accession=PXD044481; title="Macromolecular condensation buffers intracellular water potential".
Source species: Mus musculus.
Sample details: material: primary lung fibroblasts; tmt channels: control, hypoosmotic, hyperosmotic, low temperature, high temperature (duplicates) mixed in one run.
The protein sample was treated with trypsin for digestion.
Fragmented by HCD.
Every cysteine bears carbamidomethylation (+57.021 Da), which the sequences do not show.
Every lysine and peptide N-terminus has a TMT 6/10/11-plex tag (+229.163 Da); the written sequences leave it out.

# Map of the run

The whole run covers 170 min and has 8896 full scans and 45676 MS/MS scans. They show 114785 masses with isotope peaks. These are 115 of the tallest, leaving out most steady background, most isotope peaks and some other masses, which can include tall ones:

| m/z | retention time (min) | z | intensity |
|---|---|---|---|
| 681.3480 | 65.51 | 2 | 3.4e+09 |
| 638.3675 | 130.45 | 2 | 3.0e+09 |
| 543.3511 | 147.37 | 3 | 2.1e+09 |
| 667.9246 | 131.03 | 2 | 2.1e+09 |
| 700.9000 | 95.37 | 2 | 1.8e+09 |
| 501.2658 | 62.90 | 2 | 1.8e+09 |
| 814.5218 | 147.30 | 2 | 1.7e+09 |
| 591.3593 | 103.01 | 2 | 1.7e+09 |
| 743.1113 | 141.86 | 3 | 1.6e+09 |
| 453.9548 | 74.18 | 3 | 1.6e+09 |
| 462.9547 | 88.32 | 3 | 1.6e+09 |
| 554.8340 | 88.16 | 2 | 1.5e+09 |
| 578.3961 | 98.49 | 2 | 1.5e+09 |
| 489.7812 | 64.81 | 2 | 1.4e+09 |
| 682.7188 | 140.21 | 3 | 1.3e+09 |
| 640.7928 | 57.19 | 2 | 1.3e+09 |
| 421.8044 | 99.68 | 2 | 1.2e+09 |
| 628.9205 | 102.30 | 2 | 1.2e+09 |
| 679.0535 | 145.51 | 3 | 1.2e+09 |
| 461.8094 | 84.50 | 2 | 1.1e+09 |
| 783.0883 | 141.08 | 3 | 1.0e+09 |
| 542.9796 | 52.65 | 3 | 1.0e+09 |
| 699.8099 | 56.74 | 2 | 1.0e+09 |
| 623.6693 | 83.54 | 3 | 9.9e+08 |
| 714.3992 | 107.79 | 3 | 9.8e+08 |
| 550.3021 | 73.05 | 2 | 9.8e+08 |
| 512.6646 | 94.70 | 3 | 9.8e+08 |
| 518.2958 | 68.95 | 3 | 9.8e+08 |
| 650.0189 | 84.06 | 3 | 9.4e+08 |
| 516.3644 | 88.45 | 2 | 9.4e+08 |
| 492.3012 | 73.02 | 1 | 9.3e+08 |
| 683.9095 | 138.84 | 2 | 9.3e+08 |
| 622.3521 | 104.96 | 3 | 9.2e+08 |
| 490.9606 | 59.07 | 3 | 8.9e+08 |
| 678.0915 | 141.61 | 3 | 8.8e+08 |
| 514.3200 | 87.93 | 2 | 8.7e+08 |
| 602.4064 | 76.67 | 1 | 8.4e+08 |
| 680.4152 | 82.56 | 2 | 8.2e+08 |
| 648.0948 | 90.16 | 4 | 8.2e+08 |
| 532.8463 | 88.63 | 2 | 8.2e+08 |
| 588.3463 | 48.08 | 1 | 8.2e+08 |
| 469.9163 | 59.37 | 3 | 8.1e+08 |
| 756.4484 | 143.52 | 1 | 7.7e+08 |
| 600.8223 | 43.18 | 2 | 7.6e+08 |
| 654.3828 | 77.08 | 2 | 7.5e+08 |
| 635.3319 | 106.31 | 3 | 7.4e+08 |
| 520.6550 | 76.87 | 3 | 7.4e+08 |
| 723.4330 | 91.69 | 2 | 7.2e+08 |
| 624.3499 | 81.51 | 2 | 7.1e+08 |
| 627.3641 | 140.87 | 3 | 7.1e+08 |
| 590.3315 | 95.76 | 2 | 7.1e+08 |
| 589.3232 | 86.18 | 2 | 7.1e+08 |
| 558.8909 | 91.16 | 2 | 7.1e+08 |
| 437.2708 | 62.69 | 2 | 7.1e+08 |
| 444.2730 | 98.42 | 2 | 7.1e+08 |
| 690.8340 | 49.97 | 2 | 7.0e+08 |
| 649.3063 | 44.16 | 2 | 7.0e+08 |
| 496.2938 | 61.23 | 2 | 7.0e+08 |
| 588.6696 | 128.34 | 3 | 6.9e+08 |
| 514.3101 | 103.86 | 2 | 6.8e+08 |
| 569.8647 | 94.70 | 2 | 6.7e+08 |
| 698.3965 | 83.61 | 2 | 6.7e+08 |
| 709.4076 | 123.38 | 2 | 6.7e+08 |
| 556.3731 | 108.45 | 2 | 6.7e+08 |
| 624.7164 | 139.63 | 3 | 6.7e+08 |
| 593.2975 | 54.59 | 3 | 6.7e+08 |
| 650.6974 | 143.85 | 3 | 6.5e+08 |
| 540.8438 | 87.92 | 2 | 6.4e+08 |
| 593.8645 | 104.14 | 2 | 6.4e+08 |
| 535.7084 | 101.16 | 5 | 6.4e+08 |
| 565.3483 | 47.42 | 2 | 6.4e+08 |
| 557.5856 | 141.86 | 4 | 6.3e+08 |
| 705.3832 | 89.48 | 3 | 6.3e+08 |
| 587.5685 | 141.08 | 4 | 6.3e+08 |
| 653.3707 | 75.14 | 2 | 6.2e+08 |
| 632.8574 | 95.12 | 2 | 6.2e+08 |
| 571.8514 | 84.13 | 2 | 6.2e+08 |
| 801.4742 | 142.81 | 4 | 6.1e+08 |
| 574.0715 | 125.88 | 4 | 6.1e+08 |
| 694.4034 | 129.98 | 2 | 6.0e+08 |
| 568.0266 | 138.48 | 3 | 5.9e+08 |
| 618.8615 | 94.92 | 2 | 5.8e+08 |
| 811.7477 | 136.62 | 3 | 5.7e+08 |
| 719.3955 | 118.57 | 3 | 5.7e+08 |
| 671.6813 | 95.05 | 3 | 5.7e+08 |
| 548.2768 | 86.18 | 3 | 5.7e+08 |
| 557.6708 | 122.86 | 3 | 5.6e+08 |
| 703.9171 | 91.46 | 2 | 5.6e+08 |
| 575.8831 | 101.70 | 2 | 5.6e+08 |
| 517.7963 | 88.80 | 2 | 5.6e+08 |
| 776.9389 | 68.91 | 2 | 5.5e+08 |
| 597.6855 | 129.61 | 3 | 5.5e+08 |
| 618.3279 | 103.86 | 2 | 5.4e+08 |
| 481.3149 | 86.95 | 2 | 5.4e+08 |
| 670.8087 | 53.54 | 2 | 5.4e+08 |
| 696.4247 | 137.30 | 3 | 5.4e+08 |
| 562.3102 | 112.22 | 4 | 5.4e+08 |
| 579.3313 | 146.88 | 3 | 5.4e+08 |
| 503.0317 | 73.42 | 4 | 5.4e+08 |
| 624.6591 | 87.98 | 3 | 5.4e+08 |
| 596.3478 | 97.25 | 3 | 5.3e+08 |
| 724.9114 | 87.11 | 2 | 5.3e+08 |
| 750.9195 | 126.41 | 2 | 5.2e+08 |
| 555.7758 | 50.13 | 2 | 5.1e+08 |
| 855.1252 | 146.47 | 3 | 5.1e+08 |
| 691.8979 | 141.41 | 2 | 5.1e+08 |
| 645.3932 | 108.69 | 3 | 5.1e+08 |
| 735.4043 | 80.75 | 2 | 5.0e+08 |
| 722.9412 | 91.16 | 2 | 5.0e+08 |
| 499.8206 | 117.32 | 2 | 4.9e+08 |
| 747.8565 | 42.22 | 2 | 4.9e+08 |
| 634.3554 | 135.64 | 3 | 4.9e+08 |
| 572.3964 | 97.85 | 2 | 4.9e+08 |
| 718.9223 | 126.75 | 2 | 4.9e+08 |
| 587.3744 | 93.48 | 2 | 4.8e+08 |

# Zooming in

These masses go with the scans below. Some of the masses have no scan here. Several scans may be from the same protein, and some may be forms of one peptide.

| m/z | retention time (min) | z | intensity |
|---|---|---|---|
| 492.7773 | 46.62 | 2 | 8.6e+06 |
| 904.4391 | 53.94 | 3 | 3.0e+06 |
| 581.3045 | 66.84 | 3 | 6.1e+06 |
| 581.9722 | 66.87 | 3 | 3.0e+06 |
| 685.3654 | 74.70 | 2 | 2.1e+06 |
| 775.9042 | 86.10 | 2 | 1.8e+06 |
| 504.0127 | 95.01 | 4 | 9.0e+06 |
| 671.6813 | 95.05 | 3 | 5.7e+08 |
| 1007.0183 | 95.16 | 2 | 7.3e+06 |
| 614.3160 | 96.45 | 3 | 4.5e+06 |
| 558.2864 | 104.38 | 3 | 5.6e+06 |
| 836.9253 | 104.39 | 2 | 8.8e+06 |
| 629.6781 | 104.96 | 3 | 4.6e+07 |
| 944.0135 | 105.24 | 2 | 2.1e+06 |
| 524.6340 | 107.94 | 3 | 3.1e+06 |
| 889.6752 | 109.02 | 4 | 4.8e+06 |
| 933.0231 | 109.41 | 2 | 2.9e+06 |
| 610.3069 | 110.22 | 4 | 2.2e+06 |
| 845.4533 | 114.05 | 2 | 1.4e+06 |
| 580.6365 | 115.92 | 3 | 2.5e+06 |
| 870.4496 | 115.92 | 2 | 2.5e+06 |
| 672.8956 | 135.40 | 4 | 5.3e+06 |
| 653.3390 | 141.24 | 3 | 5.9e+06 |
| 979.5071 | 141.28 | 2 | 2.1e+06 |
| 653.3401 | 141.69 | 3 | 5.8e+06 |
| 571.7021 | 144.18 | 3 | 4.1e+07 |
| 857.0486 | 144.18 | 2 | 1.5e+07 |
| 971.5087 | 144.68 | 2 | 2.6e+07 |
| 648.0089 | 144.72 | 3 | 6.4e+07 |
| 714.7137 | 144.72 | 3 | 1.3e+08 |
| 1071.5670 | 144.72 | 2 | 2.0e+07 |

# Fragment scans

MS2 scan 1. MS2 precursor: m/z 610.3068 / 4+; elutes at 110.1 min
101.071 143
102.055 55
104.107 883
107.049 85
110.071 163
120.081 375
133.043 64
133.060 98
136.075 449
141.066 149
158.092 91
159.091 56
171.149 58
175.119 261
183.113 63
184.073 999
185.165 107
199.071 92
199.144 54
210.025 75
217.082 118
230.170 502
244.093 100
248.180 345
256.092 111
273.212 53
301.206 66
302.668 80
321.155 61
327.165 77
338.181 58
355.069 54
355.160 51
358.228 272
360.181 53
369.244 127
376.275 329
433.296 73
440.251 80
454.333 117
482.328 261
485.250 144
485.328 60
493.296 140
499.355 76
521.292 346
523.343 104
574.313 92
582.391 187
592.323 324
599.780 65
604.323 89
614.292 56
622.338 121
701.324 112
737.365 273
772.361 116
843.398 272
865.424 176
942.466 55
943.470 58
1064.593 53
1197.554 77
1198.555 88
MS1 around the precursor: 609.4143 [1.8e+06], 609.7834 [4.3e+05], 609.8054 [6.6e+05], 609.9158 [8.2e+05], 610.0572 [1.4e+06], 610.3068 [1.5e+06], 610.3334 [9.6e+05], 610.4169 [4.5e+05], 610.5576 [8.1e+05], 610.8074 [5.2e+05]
Peak labels: 175.119 = y1; 338.181 = y2; 485.250 = y3; 614.292 = y4; 701.324 = y5; 772.361 = y6; 843.398 = y7; 942.466 = y8; 301.206 = b1; 358.228 = b2; 521.292 = b3; 622.338 = b4; 737.365 = b5; 865.424 = b6; 158.092 = y1-NH3; 321.155 = y2-NH3; 1197.554 = y11-CH4SO; 604.323 = b4-H2O; 273.212 = a1; 493.296 = a3; 101.071 = Imm-Q; 102.055 = Imm-E; 120.081 = Imm-F; 136.075 = Imm-Y; 230.170 = cleaved tag; 943.470 = y8 13C; 1198.555 = y11-CH4SO 13C
ID: AGYTDQVVIGM(ox)DVAASEFYR at M+1
Posterior probability: 90%
Source protein: Alpha-enolase (Eno1, P17182)

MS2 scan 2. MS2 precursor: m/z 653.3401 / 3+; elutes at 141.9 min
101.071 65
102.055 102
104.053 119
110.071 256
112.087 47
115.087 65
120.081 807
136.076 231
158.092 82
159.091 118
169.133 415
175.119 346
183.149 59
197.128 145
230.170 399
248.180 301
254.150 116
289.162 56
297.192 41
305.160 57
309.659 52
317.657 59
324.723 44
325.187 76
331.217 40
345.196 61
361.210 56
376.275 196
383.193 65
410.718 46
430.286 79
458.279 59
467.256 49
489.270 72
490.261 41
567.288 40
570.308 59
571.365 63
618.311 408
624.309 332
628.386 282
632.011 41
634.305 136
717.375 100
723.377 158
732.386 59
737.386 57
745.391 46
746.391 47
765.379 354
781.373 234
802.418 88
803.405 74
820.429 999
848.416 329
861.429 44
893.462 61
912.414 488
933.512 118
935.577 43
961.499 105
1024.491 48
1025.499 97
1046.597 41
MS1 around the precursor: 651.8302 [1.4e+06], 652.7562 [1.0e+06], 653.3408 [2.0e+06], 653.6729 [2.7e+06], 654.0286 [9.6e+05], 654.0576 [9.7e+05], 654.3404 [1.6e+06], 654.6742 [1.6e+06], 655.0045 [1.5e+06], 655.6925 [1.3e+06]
Peak labels: 175.119 = y1; 567.288 = y5; 624.309 = y6; 723.377 = y7; 820.429 = y8; 410.718 = y8^2; 933.512 = y9; 467.256 = y9^2; 1046.597 = y10; 361.210 = b1; 489.270 = b2; 618.311 = b3; 765.379 = b4; 912.414 = b5; 1025.499 = b6; 158.092 = y1-NH3; 305.160 = y2-NH3; 802.418 = y8-H2O; 803.405 = y8-NH3; 848.416 = b5-CH4SO; 961.499 = b6-CH4SO; 737.386 = a4; 632.011 = parent-CH4SO^3; 169.133 = internal-PV-CO; 197.128 = internal-PV; 254.150 = internal-PVG; 325.187 = internal-PVGA; 101.071 = Imm-Q; 102.055 = Imm-E; 104.053 = Imm-M; 112.087 = Imm-R-NH3; 120.081 = Imm-F; 230.170 = cleaved tag
ID: MQEFM(ox)ILPVGASSFR
Posterior probability: 99%
Source protein: Alpha-enolase (Eno1, P17182)

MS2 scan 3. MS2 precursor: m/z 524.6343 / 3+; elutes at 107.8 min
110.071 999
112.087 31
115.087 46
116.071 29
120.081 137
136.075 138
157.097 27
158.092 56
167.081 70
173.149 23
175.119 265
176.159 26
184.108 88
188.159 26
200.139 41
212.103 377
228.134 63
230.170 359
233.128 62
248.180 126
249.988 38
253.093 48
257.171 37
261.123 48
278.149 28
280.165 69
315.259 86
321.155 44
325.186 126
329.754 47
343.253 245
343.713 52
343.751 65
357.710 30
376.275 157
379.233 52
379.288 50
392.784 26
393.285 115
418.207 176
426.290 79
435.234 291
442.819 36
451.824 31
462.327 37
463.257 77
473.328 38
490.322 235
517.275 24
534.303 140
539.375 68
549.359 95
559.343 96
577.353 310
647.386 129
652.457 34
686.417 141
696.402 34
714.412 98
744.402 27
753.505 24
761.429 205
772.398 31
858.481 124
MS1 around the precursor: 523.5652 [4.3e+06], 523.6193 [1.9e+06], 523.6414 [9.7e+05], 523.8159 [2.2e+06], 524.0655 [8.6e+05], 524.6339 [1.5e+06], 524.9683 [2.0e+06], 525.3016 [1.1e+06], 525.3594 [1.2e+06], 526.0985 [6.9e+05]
Peak labels: 175.119 = y1; 435.234 = y3; 534.303 = y4; 647.386 = y5; 761.429 = y6; 858.481 = y7; 343.253 = b1; 490.322 = b2; 577.353 = b3; 714.412 = b4; 357.710 = b4^2; 463.257 = b6^2; 158.092 = y1-NH3; 321.155 = y2-NH3; 418.207 = y3-NH3; 517.275 = y4-NH3; 744.402 = y6-NH3; 559.343 = b3-H2O; 696.402 = b4-H2O; 315.259 = a1; 462.327 = a2; 549.359 = a3; 686.417 = a4; 184.108 = internal-PN-CO; 200.139 = internal-NI-CO; 212.103 = internal-PN; 228.134 = internal-NI; 233.128 = internal-PY-CO; 261.123 = internal-PY; 325.186 = internal-PNI; 110.071 = Imm-H; 112.087 = Imm-R-NH3; 120.081 = Imm-F; 136.075 = Imm-Y; 230.170 = cleaved tag
ID: LFSHPNIVPYR
Posterior probability: 99%
Source protein: STE20-related kinase adapter protein alpha (Strada, Q3UUJ4)

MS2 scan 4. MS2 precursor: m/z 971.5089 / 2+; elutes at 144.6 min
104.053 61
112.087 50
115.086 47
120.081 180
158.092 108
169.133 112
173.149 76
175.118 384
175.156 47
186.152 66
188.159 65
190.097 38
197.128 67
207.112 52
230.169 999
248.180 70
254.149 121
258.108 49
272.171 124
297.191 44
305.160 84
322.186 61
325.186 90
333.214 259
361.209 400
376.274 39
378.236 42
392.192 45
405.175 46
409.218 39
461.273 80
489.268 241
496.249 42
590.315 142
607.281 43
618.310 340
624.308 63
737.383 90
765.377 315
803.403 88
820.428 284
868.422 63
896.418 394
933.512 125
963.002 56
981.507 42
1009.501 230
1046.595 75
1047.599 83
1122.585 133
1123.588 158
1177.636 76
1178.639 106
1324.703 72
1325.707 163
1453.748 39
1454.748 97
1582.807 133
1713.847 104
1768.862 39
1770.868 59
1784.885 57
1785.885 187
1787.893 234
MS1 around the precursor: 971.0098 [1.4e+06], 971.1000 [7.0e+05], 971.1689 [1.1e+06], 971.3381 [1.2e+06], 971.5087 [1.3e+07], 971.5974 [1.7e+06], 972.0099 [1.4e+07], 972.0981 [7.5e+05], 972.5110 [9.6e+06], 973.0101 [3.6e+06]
Compared with scan 2, the neutral mass is about 16.00 Da lighter. Shared peaks include scan 2's b2, b3, b4, y1, y6, y8, y9 and y10. Moved by the same mass: that scan's b5 to 896.418, b6 to 1009.501.
Peak labels: 175.118 = y1; 322.186 = y2; 409.218 = y3; 496.249 = y4; 624.308 = y6; 820.428 = y8; 933.512 = y9; 1046.595 = y10; 1177.636 = y11; 1324.703 = y12; 1453.748 = y13; 361.209 = b1; 489.268 = b2; 618.310 = b3; 765.377 = b4; 896.418 = b5; 1009.501 = b6; 1122.585 = b7; 158.092 = y1-NH3; 305.160 = y2-NH3; 392.192 = y3-NH3; 607.281 = y6-NH3; 803.403 = y8-NH3; 333.214 = a1; 461.273 = a2; 590.315 = a3; 737.383 = a4; 868.422 = a5; 981.507 = a6; 963.002 = parent-NH3^2; 169.133 = internal-PV-CO; 197.128 = internal-PV; 254.149 = internal-PVG; 258.108 = internal-QE; 325.186 = internal-PVGA; 405.175 = internal-QEF; 104.053 = Imm-M; 112.087 = Imm-R-NH3; 120.081 = Imm-F; 230.169 = cleaved tag; 1047.599 = y10 13C; 1123.588 = b7 13C; 1178.639 = y11 13C
ID: MQEFMILPVGASSFR
Posterior probability: 99%
Source protein: Alpha-enolase (Eno1, P17182)

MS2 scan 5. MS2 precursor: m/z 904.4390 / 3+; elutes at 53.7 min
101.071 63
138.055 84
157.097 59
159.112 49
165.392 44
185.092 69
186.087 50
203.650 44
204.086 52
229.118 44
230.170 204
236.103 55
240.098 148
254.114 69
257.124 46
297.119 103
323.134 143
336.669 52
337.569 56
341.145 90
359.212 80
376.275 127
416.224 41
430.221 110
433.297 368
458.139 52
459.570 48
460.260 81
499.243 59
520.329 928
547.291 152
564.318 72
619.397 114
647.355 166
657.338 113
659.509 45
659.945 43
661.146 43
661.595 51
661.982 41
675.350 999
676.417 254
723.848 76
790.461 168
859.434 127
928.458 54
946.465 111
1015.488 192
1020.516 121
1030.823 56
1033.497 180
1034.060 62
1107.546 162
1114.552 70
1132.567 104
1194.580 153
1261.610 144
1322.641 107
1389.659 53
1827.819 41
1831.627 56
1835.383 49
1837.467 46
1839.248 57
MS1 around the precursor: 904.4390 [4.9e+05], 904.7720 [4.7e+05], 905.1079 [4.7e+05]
Peak labels: 376.275 = y1; 433.297 = y2; 520.329 = y3; 619.397 = y4; 676.417 = y5; 790.461 = y6; 1020.516 = y8; 1107.546 = y9; 1194.580 = y10; 1322.641 = y12; 359.212 = b1; 460.260 = b2; 547.291 = b3; 675.350 = b4; 859.434 = b6; 946.465 = b7; 1033.497 = b8; 1132.567 = b9; 1261.610 = b10; 1389.659 = b11; 657.338 = b4-H2O; 928.458 = b7-H2O; 1015.488 = b8-H2O; 1114.552 = b9-H2O; 647.355 = a4; 157.097 = internal-GV; 185.092 = internal-PS; 186.087 = internal-QG; 229.118 = internal-VE; 257.124 = internal-QGA; 101.071 = Imm-Q; 230.170 = cleaved tag
ID: ETSQPSSSVEQGASSDDNGVSGK
Posterior probability: 99%
Source protein: Tyrosine-protein phosphatase non-receptor type 13 (Ptpn13, Q64512)

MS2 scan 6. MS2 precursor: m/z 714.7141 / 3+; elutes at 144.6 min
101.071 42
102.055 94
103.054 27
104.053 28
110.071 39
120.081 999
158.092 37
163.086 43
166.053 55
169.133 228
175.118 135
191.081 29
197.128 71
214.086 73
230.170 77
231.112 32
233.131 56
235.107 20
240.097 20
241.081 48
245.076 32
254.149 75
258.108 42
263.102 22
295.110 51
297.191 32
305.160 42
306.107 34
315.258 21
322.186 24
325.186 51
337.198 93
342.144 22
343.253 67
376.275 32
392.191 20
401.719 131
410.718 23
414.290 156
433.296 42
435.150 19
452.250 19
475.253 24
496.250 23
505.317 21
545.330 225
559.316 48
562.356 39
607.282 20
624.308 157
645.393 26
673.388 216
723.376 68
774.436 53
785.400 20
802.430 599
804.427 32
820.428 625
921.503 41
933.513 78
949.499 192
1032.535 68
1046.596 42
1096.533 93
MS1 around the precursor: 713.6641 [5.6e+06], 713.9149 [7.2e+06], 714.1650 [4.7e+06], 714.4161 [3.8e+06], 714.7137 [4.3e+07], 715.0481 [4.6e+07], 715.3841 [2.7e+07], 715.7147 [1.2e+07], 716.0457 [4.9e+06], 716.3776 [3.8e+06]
Against scan 2, this peptide measures about 184.12 Da heavier. Shared peaks include scan 2's y1, y6, y7, y8, y8^2, y9 and y10. Moved by the same mass: that scan's b1 to 545.330 (b3 here), b2 to 673.388 (b4 here), b3 to 802.430 (b5 here), b4 to 949.499 (b6 here), b5 to 1096.533 (b7 here).
Peak labels: 175.118 = y1; 322.186 = y2; 496.250 = y4; 624.308 = y6; 723.376 = y7; 820.428 = y8; 410.718 = y8^2; 933.513 = y9; 1046.596 = y10; 343.253 = b1; 414.290 = b2; 545.330 = b3; 673.388 = b4; 802.430 = b5; 949.499 = b6; 1096.533 = b7; 158.092 = y1-NH3; 305.160 = y2-NH3; 392.191 = y3-NH3; 607.282 = y6-NH3; 785.400 = b5-NH3; 1032.535 = b7-CH4SO; 315.258 = a1; 645.393 = a4; 774.436 = a5; 921.503 = a6; 169.133 = internal-PV-CO; 197.128 = internal-PV; 235.107 = internal-SF; 240.097 = internal-QE-H2O; 254.149 = internal-PVG; 258.108 = internal-QE; 295.110 = internal-FM(ox); 325.186 = internal-PVGA; 101.071 = Imm-Q; 102.055 = Imm-E; 104.053 = Imm-M; 120.081 = Imm-F; 230.170 = cleaved tag
ID: LAMQEFM(ox)ILPVGASSFR
Posterior probability: 99%
Source protein: Alpha-enolase (Eno1, P17182)

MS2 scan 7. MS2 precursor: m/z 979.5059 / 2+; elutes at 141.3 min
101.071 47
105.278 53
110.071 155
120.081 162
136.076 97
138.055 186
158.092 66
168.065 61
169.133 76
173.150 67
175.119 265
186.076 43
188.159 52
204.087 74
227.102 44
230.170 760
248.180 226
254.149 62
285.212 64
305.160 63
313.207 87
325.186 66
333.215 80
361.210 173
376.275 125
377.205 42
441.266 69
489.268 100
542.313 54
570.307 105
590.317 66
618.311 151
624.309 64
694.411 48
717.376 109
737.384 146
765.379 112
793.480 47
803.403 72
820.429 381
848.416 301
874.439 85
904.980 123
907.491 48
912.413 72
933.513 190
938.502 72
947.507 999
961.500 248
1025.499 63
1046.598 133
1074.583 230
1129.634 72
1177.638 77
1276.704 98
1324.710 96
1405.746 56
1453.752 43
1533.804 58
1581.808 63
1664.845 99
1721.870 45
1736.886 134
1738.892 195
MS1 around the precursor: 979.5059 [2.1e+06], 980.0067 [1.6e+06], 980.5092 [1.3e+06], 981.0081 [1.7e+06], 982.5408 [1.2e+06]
The same neutral mass as scan 2, at another charge. Recurring here: that scan's b4, b5, b6, y1, y6, y8, y9 and y10.
Peak labels: 175.119 = y1; 624.309 = y6; 820.429 = y8; 933.513 = y9; 1046.598 = y10; 361.210 = b1; 489.268 = b2; 618.311 = b3; 765.379 = b4; 912.413 = b5; 1025.499 = b6; 158.092 = y1-NH3; 305.160 = y2-NH3; 803.403 = y8-NH3; 1129.634 = y11-CH4SO; 1276.704 = y12-CH4SO; 1405.746 = y13-CH4SO; 1533.804 = y14-CH4SO; 848.416 = b5-CH4SO; 961.500 = b6-CH4SO; 1074.583 = b7-CH4SO; 333.215 = a1; 590.317 = a3; 737.384 = a4; 947.507 = parent-CH4SO^2; 254.149 = internal-PVG; 325.186 = internal-PVGA; 101.071 = Imm-Q; 120.081 = Imm-F; 230.170 = cleaved tag
ID: MQEFM(ox)ILPVGASSFR
Posterior probability: 75%
Also possible: M(ox)QEFMILPVGASSFR (25%)
Same sequence; the site is what is uncertain.
Source protein: Alpha-enolase (Eno1, P17182)

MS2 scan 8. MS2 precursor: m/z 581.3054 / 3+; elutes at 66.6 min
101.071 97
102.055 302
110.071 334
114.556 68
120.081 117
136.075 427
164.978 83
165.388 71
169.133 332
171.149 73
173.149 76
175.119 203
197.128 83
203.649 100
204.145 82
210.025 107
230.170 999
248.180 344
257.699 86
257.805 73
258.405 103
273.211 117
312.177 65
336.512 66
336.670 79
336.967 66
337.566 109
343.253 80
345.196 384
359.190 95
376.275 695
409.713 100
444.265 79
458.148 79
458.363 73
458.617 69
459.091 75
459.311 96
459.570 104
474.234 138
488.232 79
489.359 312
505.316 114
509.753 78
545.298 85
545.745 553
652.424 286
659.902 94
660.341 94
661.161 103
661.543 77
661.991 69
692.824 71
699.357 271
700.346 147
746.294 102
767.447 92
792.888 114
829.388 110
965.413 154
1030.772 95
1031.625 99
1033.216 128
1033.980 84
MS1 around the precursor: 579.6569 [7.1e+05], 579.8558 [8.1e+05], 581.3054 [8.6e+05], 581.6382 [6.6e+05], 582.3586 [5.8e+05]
Peak labels: 376.275 = y1; 489.359 = y2; 652.424 = y3; 767.447 = y4; 699.357 = y9^2; 345.196 = b1; 359.190 = b4^2; 488.232 = b6^2; 545.745 = b7^2; 700.346 = b4-NH3; 829.388 = b5-NH3; 102.055 = Imm-E; 136.075 = Imm-Y; 230.170 = cleaved tag
ID: DTRDEEDYLK
Posterior probability: 99%
Source protein: Tyrosine-protein phosphatase non-receptor type 13 (Ptpn13, Q64512)

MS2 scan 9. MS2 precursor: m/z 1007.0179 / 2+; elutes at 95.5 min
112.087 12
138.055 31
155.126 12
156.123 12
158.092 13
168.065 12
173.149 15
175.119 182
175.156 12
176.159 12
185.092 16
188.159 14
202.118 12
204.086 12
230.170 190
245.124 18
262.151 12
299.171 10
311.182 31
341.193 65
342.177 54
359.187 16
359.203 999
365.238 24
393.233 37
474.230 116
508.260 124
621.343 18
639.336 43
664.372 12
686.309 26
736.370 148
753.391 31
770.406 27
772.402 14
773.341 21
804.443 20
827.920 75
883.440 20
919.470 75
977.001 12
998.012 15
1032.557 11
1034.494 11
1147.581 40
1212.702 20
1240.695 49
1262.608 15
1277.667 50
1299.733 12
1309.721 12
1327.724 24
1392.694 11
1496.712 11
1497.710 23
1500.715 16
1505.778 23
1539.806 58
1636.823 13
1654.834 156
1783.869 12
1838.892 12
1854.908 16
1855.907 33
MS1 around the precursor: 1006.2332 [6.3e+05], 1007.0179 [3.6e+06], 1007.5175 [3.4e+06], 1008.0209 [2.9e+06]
Peak labels: 175.119 = y1; 262.151 = y2; 359.203 = y3; 474.230 = y4; 686.309 = y6; 773.341 = y7; 1277.667 = y9; 639.336 = y9^2; 1392.694 = y10; 1505.778 = y11; 753.391 = y11^2; 393.233 = b1; 508.260 = b2; 621.343 = b3; 736.370 = b4; 883.440 = b5; 1240.695 = b6; 1327.724 = b7; 664.372 = b7^2; 1539.806 = b9; 770.406 = b9^2; 1654.834 = b10; 827.920 = b10^2; 158.092 = y1-NH3; 245.124 = y2-NH3; 341.193 = y3-H2O; 342.177 = y3-NH3; 1309.721 = b7-H2O; 1636.823 = b10-H2O; 365.238 = a1; 1212.702 = a6; 1299.733 = a7; 998.012 = parent-H2O^2; 185.092 = internal-SP; 112.087 = Imm-R-NH3; 230.170 = cleaved tag
ID: YDLDFKSPDDPSR
Posterior probability: 99%
Source protein: Alpha-enolase (Eno1, P17182)

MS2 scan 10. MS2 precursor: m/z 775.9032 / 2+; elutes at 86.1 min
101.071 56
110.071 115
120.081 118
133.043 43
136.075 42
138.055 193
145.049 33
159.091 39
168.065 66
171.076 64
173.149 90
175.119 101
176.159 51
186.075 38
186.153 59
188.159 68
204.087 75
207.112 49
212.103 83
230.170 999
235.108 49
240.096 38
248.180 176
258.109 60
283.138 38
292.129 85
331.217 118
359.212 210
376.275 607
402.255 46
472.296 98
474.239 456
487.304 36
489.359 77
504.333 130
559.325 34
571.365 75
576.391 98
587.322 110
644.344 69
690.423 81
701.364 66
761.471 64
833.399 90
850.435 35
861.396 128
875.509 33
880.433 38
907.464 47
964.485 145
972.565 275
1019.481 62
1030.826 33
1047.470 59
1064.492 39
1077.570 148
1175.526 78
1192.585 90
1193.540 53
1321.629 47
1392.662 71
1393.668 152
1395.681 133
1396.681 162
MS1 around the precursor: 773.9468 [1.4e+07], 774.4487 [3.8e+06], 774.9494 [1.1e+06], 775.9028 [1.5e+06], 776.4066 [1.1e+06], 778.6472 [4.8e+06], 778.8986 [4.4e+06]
Peak labels: 376.275 = y1; 504.333 = y2; 850.435 = y4; 907.464 = y5; 964.485 = y6; 1077.570 = y7; 1192.585 = y8; 359.212 = b1; 474.239 = b2; 587.322 = b3; 644.344 = b4; 701.364 = b5; 861.396 = b6; 1047.470 = b7; 1175.526 = b8; 487.304 = y2-NH3; 331.217 = a1; 559.325 = a3; 833.399 = a6; 1019.481 = a7; 101.071 = Imm-Q; 133.043 = Imm-C(cam); 159.091 = Imm-W; 230.170 = cleaved tag
ID: EDLGGCWQK
Posterior probability: 99%
Source protein: Coiled-coil domain-containing protein 85B (Ccdc85b, Q6PDY0)

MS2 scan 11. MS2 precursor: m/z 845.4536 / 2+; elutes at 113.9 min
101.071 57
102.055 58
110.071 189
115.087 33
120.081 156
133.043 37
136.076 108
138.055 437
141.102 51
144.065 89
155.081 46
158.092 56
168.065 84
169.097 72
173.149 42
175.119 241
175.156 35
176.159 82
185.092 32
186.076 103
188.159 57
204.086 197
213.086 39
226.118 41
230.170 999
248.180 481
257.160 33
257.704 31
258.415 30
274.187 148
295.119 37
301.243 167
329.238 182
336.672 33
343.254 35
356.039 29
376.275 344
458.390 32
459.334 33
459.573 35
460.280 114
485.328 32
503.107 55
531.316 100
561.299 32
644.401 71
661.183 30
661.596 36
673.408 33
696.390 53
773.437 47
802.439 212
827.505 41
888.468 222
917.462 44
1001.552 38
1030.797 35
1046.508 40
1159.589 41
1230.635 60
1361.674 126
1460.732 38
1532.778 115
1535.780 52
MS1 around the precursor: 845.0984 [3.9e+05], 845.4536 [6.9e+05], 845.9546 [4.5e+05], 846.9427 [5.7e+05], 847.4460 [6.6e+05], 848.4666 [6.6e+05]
Peak labels: 175.119 = y1; 274.187 = y2; 561.299 = y5; 802.439 = y7; 917.462 = y8; 1046.508 = y9; 1159.589 = y10; 1230.635 = y11; 1361.674 = y12; 329.238 = b1; 460.280 = b2; 531.316 = b3; 644.401 = b4; 773.437 = b5; 888.468 = b6; 1001.552 = b7; 158.092 = y1-NH3; 257.160 = y2-NH3; 336.672 = y6-NH3^2; 301.243 = a1; 101.071 = Imm-Q; 102.055 = Imm-E; 230.170 = cleaved tag
ID: VMALEDIQTGEVR
Posterior probability: 99%
Source protein: Tyrosine-protein phosphatase non-receptor type 13 (Ptpn13, Q64512)

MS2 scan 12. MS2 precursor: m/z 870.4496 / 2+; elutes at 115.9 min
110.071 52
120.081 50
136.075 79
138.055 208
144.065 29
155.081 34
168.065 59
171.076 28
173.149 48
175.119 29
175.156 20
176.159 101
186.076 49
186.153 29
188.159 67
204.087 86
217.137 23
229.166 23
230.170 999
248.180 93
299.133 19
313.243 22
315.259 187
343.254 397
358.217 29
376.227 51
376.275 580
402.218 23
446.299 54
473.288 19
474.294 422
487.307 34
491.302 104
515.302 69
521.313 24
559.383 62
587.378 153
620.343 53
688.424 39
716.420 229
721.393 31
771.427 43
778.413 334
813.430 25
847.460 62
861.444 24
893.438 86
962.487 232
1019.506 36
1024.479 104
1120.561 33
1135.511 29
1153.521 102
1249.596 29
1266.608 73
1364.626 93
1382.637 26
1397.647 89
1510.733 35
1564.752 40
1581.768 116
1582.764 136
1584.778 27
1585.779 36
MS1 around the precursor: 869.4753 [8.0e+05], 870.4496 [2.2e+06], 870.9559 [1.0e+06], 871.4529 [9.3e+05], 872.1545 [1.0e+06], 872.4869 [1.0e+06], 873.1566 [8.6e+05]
Peak labels: 376.275 = y1; 491.302 = y2; 620.343 = y3; 721.393 = y4; 778.413 = y5; 893.438 = y6; 1024.479 = y7; 1153.521 = y8; 1266.608 = y9; 1397.647 = y10; 343.254 = b1; 474.294 = b2; 587.378 = b3; 716.420 = b4; 847.460 = b5; 962.487 = b6; 1019.506 = b7; 1120.561 = b8; 1249.596 = b9; 1364.626 = b10; 473.288 = y2-H2O; 1135.511 = y8-H2O; 315.259 = a1; 446.299 = a2; 559.383 = a3; 688.424 = a4; 861.444 = parent-H2O^2; 230.170 = cleaved tag
ID: LMIEMDGTEN(deam)K
Posterior probability: 99%
Source protein: Alpha-enolase (Eno1, P17182)

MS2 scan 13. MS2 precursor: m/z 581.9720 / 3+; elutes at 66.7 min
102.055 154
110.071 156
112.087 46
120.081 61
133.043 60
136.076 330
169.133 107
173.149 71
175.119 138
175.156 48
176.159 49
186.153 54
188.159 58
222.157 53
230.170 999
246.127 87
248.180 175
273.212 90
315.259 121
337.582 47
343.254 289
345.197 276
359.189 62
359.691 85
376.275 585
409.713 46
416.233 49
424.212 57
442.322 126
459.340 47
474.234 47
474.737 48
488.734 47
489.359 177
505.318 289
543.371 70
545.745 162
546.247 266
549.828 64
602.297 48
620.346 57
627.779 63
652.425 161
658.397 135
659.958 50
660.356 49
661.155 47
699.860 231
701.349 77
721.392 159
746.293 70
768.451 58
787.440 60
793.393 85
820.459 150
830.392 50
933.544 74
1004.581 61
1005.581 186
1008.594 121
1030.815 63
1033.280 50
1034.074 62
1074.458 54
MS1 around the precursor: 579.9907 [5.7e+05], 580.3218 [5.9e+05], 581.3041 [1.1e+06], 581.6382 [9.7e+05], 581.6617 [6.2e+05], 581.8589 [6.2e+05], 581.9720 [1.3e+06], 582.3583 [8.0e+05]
Peak labels: 376.275 = y1; 489.359 = y2; 652.425 = y3; 345.197 = b1; 359.189 = b4^2; 545.745 = b7^2; 102.055 = Imm-E; 112.087 = Imm-R-NH3; 136.076 = Imm-Y; 230.170 = cleaved tag; 359.691 = b4^2 13C; 546.247 = b7^2 13C
ID: DTRDEEDYLK at M+2
Posterior probability: 99%
Source protein: Tyrosine-protein phosphatase non-receptor type 13 (Ptpn13, Q64512)

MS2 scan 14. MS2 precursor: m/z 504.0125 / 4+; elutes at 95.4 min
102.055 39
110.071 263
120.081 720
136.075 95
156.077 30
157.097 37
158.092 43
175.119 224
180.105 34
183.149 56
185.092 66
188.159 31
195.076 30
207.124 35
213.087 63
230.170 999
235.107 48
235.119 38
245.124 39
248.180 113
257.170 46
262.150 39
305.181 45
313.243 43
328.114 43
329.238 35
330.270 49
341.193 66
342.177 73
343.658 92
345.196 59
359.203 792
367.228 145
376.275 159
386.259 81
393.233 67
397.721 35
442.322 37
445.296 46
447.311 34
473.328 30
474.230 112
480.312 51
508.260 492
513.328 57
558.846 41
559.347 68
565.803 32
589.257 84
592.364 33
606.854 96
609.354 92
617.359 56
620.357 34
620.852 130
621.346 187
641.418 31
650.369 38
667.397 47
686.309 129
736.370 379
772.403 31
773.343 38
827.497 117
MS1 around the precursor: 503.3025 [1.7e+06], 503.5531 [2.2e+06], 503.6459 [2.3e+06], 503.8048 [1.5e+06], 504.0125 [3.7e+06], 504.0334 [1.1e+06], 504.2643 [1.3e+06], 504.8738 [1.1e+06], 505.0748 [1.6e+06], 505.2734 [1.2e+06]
Same neutral mass as scan 9, at another charge and at about the same time. Shared peaks include that scan's b3, b4, y1, y2, y3, y4, y6 and y7.
Peak labels: 175.119 = y1; 262.150 = y2; 359.203 = y3; 180.105 = y3^2; 474.230 = y4; 589.257 = y5; 686.309 = y6; 343.658 = y6^2; 773.343 = y7; 565.803 = y8^2; 393.233 = b1; 508.260 = b2; 621.346 = b3; 736.370 = b4; 620.852 = b6^2; 158.092 = y1-NH3; 245.124 = y2-NH3; 341.193 = y3-H2O; 342.177 = y3-NH3; 157.097 = internal-SP-CO; 185.092 = internal-SP; 213.087 = internal-PD; 328.114 = internal-PDD; 445.296 = internal-KS; 592.364 = internal-FKS; 620.357 = internal-DFK; 120.081 = Imm-F; 136.075 = Imm-Y; 230.170 = cleaved tag
ID: YDLDFKSPDDPSR
Posterior probability: 99%
Source protein: Alpha-enolase (Eno1, P17182)

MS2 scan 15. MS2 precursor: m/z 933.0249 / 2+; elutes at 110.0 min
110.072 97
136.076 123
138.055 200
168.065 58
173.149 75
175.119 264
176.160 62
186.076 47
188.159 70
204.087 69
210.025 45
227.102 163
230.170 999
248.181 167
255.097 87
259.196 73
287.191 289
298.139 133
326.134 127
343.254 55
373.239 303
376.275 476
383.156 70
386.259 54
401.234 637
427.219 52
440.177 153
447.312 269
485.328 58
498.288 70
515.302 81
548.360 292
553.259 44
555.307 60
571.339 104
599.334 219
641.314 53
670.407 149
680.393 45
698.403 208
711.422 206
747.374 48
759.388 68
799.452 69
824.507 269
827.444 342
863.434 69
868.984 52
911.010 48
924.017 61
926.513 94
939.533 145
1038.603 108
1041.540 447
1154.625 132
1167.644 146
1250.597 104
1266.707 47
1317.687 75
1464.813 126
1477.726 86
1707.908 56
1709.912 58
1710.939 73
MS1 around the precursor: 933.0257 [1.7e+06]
Peak labels: 376.275 = y1; 447.312 = y2; 548.360 = y3; 711.422 = y4; 824.507 = y5; 939.533 = y6; 1038.603 = y7; 1167.644 = y8; 1266.707 = y9; 1464.813 = y11; 287.191 = b1; 401.234 = b2; 498.288 = b3; 599.334 = b4; 698.403 = b5; 827.444 = b6; 926.513 = b7; 1041.540 = b8; 1154.625 = b9; 1317.687 = b10; 680.393 = b5-H2O; 259.196 = a1; 373.239 = a2; 571.339 = a4; 670.407 = a5; 799.452 = a6; 924.017 = parent-H2O^2; 427.219 = internal-PTVE; 641.314 = internal-PTVEVD; 136.076 = Imm-Y; 230.170 = cleaved tag
ID: GNPTVEVDLYTAK
Posterior probability: 99%
Source protein: Alpha-enolase (Eno1, P17182) (or a close relative)

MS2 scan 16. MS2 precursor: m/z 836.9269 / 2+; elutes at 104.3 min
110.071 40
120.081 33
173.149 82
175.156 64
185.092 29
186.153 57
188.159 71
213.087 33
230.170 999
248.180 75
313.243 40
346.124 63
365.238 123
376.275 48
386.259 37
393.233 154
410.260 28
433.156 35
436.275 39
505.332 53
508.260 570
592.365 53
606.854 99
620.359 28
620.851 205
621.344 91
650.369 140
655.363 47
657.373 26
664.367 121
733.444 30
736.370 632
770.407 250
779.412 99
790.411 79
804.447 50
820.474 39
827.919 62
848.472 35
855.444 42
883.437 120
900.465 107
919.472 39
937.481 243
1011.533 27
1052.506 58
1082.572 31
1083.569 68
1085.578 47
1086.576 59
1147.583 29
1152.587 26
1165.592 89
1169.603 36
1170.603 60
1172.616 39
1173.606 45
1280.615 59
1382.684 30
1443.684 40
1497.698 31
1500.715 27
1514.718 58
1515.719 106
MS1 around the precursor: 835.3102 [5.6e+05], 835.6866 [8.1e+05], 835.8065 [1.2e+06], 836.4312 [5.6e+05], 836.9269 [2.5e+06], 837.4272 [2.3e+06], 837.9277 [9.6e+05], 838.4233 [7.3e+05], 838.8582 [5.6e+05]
Against scan 14, the neutral mass is about 340.18 Da lighter. The peaks in common include scan 14's b1, b2, b3, b4 and b6^2. Shifted by that mass: that scan's y6 to 346.124 (y3 here), y7 to 433.156 (y4 here).
Peak labels: 346.124 = y3; 433.156 = y4; 790.411 = y5; 937.481 = y6; 1052.506 = y7; 1165.592 = y8; 1280.615 = y9; 393.233 = b1; 508.260 = b2; 621.344 = b3; 736.370 = b4; 883.437 = b5; 620.851 = b6^2; 664.367 = b7^2; 770.407 = b9^2; 919.472 = y6-H2O; 1147.583 = y8-H2O; 655.363 = b7-H2O^2; 365.238 = a1; 855.444 = a5; 827.919 = parent-H2O^2; 185.092 = internal-SP; 213.087 = internal-PD; 505.332 = internal-FK; 592.365 = internal-FKS; 620.359 = internal-DFK; 657.373 = internal-KSPD; 733.444 = internal-LDFK; 120.081 = Imm-F; 230.170 = cleaved tag
ID: YDLDFKSPDD
Posterior probability: 99%
Source protein: Alpha-enolase (Eno1, P17182) (or a close relative)

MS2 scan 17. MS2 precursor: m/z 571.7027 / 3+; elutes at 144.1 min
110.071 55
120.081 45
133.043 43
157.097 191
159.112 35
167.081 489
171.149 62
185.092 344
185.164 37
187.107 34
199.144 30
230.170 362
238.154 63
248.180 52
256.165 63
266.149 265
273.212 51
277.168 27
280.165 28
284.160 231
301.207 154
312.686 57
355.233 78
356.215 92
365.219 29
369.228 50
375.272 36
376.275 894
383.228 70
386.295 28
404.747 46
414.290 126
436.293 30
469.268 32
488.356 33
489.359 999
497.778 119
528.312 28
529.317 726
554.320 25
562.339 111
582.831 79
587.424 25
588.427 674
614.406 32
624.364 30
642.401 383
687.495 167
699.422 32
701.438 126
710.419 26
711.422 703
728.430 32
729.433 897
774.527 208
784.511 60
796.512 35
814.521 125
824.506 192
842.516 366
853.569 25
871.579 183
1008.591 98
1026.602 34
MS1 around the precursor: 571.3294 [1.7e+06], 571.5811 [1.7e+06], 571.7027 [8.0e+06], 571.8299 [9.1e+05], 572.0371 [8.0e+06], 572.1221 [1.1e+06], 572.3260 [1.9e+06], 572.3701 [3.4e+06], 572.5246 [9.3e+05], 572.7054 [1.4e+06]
Peak labels: 376.275 = y1; 489.359 = y2; 588.427 = y3; 687.495 = y4; 774.527 = y5; 871.579 = y6; 436.293 = y6^2; 301.207 = b1; 414.290 = b2; 529.317 = b3; 642.401 = b4; 729.433 = b5; 842.516 = b6; 1026.602 = b8; 853.569 = y6-H2O; 711.422 = b5-H2O; 824.506 = b6-H2O; 1008.591 = b8-H2O; 273.212 = a1; 386.295 = a2; 614.406 = a4; 701.438 = a5; 814.521 = a6; 157.097 = internal-PS-CO; 159.112 = internal-SV-CO; 167.081 = internal-PS-H2O; 171.149 = internal-VV-CO; 185.092 = internal-PS; 187.107 = internal-SV; 199.144 = internal-VV; 266.149 = internal-PSV-H2O; 284.160 = internal-PSV; 383.228 = internal-PSVV; 230.170 = cleaved tag
ID: ALDLSLPSVVLK
Posterior probability: 99%
Source protein: Tyrosine-protein phosphatase non-receptor type 13 (Ptpn13, Q64512)

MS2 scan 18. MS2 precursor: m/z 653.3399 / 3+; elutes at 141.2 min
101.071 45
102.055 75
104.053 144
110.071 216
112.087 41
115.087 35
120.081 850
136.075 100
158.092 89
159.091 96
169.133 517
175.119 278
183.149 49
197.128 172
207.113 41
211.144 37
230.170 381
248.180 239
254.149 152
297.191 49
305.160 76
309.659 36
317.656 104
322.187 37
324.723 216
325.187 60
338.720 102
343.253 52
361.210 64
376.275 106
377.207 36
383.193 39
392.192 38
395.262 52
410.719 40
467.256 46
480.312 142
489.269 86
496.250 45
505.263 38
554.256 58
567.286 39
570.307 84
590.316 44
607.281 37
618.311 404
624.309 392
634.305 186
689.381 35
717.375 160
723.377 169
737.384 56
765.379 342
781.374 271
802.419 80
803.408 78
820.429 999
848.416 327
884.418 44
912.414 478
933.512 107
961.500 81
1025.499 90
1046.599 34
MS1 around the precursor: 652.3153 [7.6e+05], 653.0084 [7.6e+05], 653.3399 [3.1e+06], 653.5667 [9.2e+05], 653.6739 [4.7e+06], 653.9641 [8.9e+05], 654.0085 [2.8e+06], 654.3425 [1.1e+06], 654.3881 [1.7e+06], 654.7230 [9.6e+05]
Same precursor as scan 2. Recurring here: that scan's y5, y6, y7, y8, y8^2, y9, y9^2 and y10.
Peak labels: 175.119 = y1; 322.187 = y2; 496.250 = y4; 567.286 = y5; 624.309 = y6; 723.377 = y7; 820.429 = y8; 410.719 = y8^2; 933.512 = y9; 467.256 = y9^2; 1046.599 = y10; 361.210 = b1; 489.269 = b2; 618.311 = b3; 765.379 = b4; 912.414 = b5; 1025.499 = b6; 158.092 = y1-NH3; 305.160 = y2-NH3; 392.192 = y3-NH3; 607.281 = y6-NH3; 802.419 = y8-H2O; 803.408 = y8-NH3; 848.416 = b5-CH4SO; 961.500 = b6-CH4SO; 590.316 = a3; 737.384 = a4; 884.418 = a5; 169.133 = internal-PV-CO; 183.149 = internal-LP-CO; 197.128 = internal-PV; 211.144 = internal-LP; 254.149 = internal-PVG; 325.187 = internal-PVGA; 101.071 = Imm-Q; 102.055 = Imm-E; 104.053 = Imm-M; 112.087 = Imm-R-NH3; 120.081 = Imm-F; 230.170 = cleaved tag
ID: MQEFM(ox)ILPVGASSFR
Posterior probability: 98%
Source protein: Alpha-enolase (Eno1, P17182)

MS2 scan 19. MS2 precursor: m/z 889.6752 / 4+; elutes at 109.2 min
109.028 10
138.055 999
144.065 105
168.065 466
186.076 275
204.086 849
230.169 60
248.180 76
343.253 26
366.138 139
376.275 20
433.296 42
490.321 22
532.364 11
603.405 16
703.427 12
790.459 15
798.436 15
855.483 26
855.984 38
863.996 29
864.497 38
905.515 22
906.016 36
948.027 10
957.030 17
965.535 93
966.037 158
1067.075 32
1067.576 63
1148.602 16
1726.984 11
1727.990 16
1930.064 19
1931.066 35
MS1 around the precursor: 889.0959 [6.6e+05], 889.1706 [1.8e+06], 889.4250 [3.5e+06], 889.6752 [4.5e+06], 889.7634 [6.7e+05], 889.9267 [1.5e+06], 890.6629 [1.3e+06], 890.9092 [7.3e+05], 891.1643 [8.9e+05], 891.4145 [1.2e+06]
Peak labels: none
ID: unknown

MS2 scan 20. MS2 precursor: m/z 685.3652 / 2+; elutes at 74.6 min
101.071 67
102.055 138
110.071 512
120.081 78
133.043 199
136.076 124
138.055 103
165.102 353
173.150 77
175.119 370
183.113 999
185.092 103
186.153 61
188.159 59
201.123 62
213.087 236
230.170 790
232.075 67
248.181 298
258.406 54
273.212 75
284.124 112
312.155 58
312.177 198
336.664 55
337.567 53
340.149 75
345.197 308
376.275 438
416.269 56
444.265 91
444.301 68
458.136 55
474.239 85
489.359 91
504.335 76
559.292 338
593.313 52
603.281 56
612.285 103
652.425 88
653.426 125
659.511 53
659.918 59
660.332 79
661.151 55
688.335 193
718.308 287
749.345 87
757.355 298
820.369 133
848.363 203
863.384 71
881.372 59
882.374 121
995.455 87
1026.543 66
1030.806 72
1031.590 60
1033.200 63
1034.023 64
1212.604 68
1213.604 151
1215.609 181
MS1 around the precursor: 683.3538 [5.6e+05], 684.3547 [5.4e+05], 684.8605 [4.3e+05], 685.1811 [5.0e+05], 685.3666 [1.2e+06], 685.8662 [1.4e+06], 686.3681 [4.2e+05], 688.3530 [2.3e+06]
Against scan 8, this peptide measures about 372.18 Da lighter. Recurring here: scan 8's b1, y1, y2 and y3.
Peak labels: 376.275 = y1; 489.359 = y2; 652.425 = y3; 345.197 = b1; 474.239 = b2; 603.281 = b3; 718.308 = b4; 881.372 = b5; 102.055 = Imm-E; 136.076 = Imm-Y; 230.170 = cleaved tag
ID: DEEDYLK
Posterior probability: 99%
Source protein: Tyrosine-protein phosphatase non-receptor type 13 (Ptpn13, Q64512)

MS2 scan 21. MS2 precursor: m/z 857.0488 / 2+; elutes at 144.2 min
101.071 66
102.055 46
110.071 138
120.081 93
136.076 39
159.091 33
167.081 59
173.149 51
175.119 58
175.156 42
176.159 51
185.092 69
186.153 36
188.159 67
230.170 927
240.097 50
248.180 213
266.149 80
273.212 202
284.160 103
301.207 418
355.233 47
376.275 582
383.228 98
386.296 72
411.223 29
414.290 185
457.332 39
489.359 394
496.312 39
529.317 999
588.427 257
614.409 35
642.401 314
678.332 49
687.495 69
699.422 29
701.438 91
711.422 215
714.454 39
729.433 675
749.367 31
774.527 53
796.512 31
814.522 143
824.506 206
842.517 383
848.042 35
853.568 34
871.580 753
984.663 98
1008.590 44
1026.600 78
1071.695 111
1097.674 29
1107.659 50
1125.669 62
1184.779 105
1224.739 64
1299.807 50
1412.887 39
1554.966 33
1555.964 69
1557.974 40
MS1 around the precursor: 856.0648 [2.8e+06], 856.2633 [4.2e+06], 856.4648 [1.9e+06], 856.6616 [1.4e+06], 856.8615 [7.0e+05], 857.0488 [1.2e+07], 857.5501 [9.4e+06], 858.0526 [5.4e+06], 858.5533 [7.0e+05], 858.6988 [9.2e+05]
Same neutral mass as scan 17, in a different charge state and at about the same time. Shared peaks include scan 17's b6, b8, y1, y2, y3, y4, y5 and y6.
Peak labels: 376.275 = y1; 489.359 = y2; 588.427 = y3; 687.495 = y4; 774.527 = y5; 871.580 = y6; 984.663 = y7; 1071.695 = y8; 1184.779 = y9; 1299.807 = y10; 1412.887 = y11; 301.207 = b1; 414.290 = b2; 529.317 = b3; 642.401 = b4; 729.433 = b5; 842.517 = b6; 1026.600 = b8; 1125.669 = b9; 1224.739 = b10; 853.568 = y6-H2O; 711.422 = b5-H2O; 824.506 = b6-H2O; 1008.590 = b8-H2O; 1107.659 = b9-H2O; 273.212 = a1; 386.296 = a2; 614.409 = a4; 701.438 = a5; 814.522 = a6; 1097.674 = a9; 848.042 = parent-H2O^2; 167.081 = internal-PS-H2O; 185.092 = internal-PS; 266.149 = internal-PSV-H2O; 284.160 = internal-PSV; 383.228 = internal-PSVV; 496.312 = internal-PSVVL; 230.170 = cleaved tag
ID: ALDLSLPSVVLK
Posterior probability: 99%
Source protein: Tyrosine-protein phosphatase non-receptor type 13 (Ptpn13, Q64512)

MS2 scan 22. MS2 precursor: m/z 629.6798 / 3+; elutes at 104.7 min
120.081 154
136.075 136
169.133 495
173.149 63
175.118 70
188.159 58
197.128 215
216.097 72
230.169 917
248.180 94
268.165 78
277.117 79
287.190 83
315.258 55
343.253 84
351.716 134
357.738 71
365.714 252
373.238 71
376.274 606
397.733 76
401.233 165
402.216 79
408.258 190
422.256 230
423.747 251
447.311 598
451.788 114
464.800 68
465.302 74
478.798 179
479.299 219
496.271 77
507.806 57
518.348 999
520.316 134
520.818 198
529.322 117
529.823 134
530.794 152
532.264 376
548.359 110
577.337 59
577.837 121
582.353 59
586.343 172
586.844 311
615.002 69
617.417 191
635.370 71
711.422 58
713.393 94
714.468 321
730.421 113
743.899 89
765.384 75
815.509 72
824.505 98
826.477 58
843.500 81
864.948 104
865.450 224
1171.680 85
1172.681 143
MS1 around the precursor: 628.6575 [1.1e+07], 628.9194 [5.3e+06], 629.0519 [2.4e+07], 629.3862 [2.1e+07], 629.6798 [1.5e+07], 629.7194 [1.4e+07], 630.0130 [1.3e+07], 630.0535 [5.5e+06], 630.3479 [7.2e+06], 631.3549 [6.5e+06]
Compared with scan 15, the neutral mass is about 21.98 Da heavier. The peaks in common include scan 15's b1, b2, y1, y2, y3, y4 and y5.
Peak labels: 376.274 = y1; 447.311 = y2; 548.359 = y3; 711.422 = y4; 824.505 = y5; 530.794 = y7^2; 743.899 = y11^2; 496.271 = y11^3; 287.190 = b1; 401.233 = b2; 373.238 = a2; 136.075 = Imm-Y; 230.169 = cleaved tag
ID: GNPTVEVDLYTAK with a sodium ion in place of a proton (+21.982 Da); the site is not settled
Posterior probability: 90%
Source protein: Alpha-enolase (Eno1, P17182) (or a close relative)

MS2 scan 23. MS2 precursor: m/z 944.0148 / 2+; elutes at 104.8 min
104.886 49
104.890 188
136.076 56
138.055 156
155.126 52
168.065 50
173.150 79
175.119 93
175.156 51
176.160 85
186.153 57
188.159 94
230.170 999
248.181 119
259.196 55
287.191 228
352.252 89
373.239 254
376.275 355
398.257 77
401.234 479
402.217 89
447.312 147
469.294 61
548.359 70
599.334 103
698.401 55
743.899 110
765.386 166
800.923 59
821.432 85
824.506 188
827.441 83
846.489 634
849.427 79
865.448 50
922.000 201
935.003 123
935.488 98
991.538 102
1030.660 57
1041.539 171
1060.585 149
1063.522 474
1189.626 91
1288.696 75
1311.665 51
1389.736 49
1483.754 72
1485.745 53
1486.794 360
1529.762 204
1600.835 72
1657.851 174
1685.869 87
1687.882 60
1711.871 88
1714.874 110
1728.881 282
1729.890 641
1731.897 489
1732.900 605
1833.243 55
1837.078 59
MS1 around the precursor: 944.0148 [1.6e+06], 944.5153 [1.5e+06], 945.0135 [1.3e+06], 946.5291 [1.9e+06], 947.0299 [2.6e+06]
The same neutral mass as scan 22, in a different charge state and at about the same time. The peaks in common include that scan's b1, b2, y1, y2, y3, y5 and y11^2.
Peak labels: 376.275 = y1; 447.312 = y2; 548.359 = y3; 824.506 = y5; 1060.585 = y7; 1189.626 = y8; 1288.696 = y9; 1389.736 = y10; 1486.794 = y11; 743.899 = y11^2; 1600.835 = y12; 800.923 = y12^2; 287.191 = b1; 401.234 = b2; 599.334 = b4; 698.401 = b5; 827.441 = b6; 1063.522 = b8; 259.196 = a1; 373.239 = a2; 935.003 = parent-H2O^2; 136.076 = Imm-Y; 230.170 = cleaved tag
ID: GNPTVEVDLYTAK plus a sodium ion in place of a proton (+21.982 Da), site not determined
Posterior probability: 90%
Source protein: Alpha-enolase (Eno1, P17182) (or a close relative)

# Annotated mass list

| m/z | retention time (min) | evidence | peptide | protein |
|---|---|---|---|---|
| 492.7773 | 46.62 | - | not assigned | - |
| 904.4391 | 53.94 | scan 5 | ETSQPSSSVEQGASSDDNGVSGK | Ptpn13 |
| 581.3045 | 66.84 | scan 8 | DTRDEEDYLK | Ptpn13 |
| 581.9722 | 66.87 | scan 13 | DTRDEEDYLK at M+2 | Ptpn13 |
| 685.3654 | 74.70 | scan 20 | DEEDYLK | Ptpn13 |
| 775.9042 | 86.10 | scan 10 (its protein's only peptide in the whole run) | EDLGGCWQK | Ccdc85b (rests on one peptide) |
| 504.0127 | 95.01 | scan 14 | YDLDFKSPDDPSR | Eno1 |
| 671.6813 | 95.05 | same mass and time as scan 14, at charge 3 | YDLDFKSPDDPSR | Eno1 |
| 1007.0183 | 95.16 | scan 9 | YDLDFKSPDDPSR | Eno1 |
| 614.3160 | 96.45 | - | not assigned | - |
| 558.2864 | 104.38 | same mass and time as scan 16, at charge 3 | YDLDFKSPDD | Eno1 (or a close relative) |
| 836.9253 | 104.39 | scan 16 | YDLDFKSPDD | Eno1 (or a close relative) |
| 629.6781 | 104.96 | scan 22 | GNPTVEVDLYTAK plus a sodium ion in place of a proton (+21.982 Da), site not determined | Eno1 (or a close relative) |
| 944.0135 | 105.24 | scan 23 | GNPTVEVDLYTAK with a sodium ion in place of a proton (+21.982 Da) (unlocalised) | Eno1 (or a close relative) |
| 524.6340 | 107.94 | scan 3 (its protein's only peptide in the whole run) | LFSHPNIVPYR | Strada (rests on one peptide) |
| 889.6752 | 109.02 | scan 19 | not assigned | - |
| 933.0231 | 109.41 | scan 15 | GNPTVEVDLYTAK | Eno1 (or a close relative) |
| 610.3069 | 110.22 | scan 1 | AGYTDQVVIGM(ox)DVAASEFYR at M+1 | Eno1 |
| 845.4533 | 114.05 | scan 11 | VMALEDIQTGEVR | Ptpn13 |
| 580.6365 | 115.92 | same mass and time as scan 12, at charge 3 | LMIEMDGTEN(deam)K | Eno1 |
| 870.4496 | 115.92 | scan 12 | LMIEMDGTEN(deam)K | Eno1 |
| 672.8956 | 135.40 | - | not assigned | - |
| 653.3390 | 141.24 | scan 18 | MQEFM(ox)ILPVGASSFR | Eno1 |
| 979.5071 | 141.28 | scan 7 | MQEFM(ox)ILPVGASSFR (site uncertain) | Eno1 |
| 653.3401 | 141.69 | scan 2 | MQEFM(ox)ILPVGASSFR | Eno1 |
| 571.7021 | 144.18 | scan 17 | ALDLSLPSVVLK | Ptpn13 |
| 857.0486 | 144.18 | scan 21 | ALDLSLPSVVLK | Ptpn13 |
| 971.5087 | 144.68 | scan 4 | MQEFMILPVGASSFR | Eno1 |
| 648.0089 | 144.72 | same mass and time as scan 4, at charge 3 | MQEFMILPVGASSFR | Eno1 |
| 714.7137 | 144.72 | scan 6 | LAMQEFM(ox)ILPVGASSFR | Eno1 |
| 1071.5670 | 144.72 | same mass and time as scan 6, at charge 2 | LAMQEFM(ox)ILPVGASSFR | Eno1 |

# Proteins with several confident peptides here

- Scans 1, 2, 4, 6, 7, 9, 12, 14, 15, 16, 18, 22 and 23: 7 peptides of Alpha-enolase (Eno1, P17182). These scans cover residues 16-28, 93-103, 163-179, 234-253 and 257-269 of its 434 residues. 2 of the peptides could also come from a close relative.
- Scans 5, 8, 11, 13, 17, 20 and 21: 5 peptides of Tyrosine-protein phosphatase non-receptor type 13 (Ptpn13, Q64512). These scans cover residues 248-257, 1607-1629, 1926-1937 and 2321-2333 of its 2453 residues.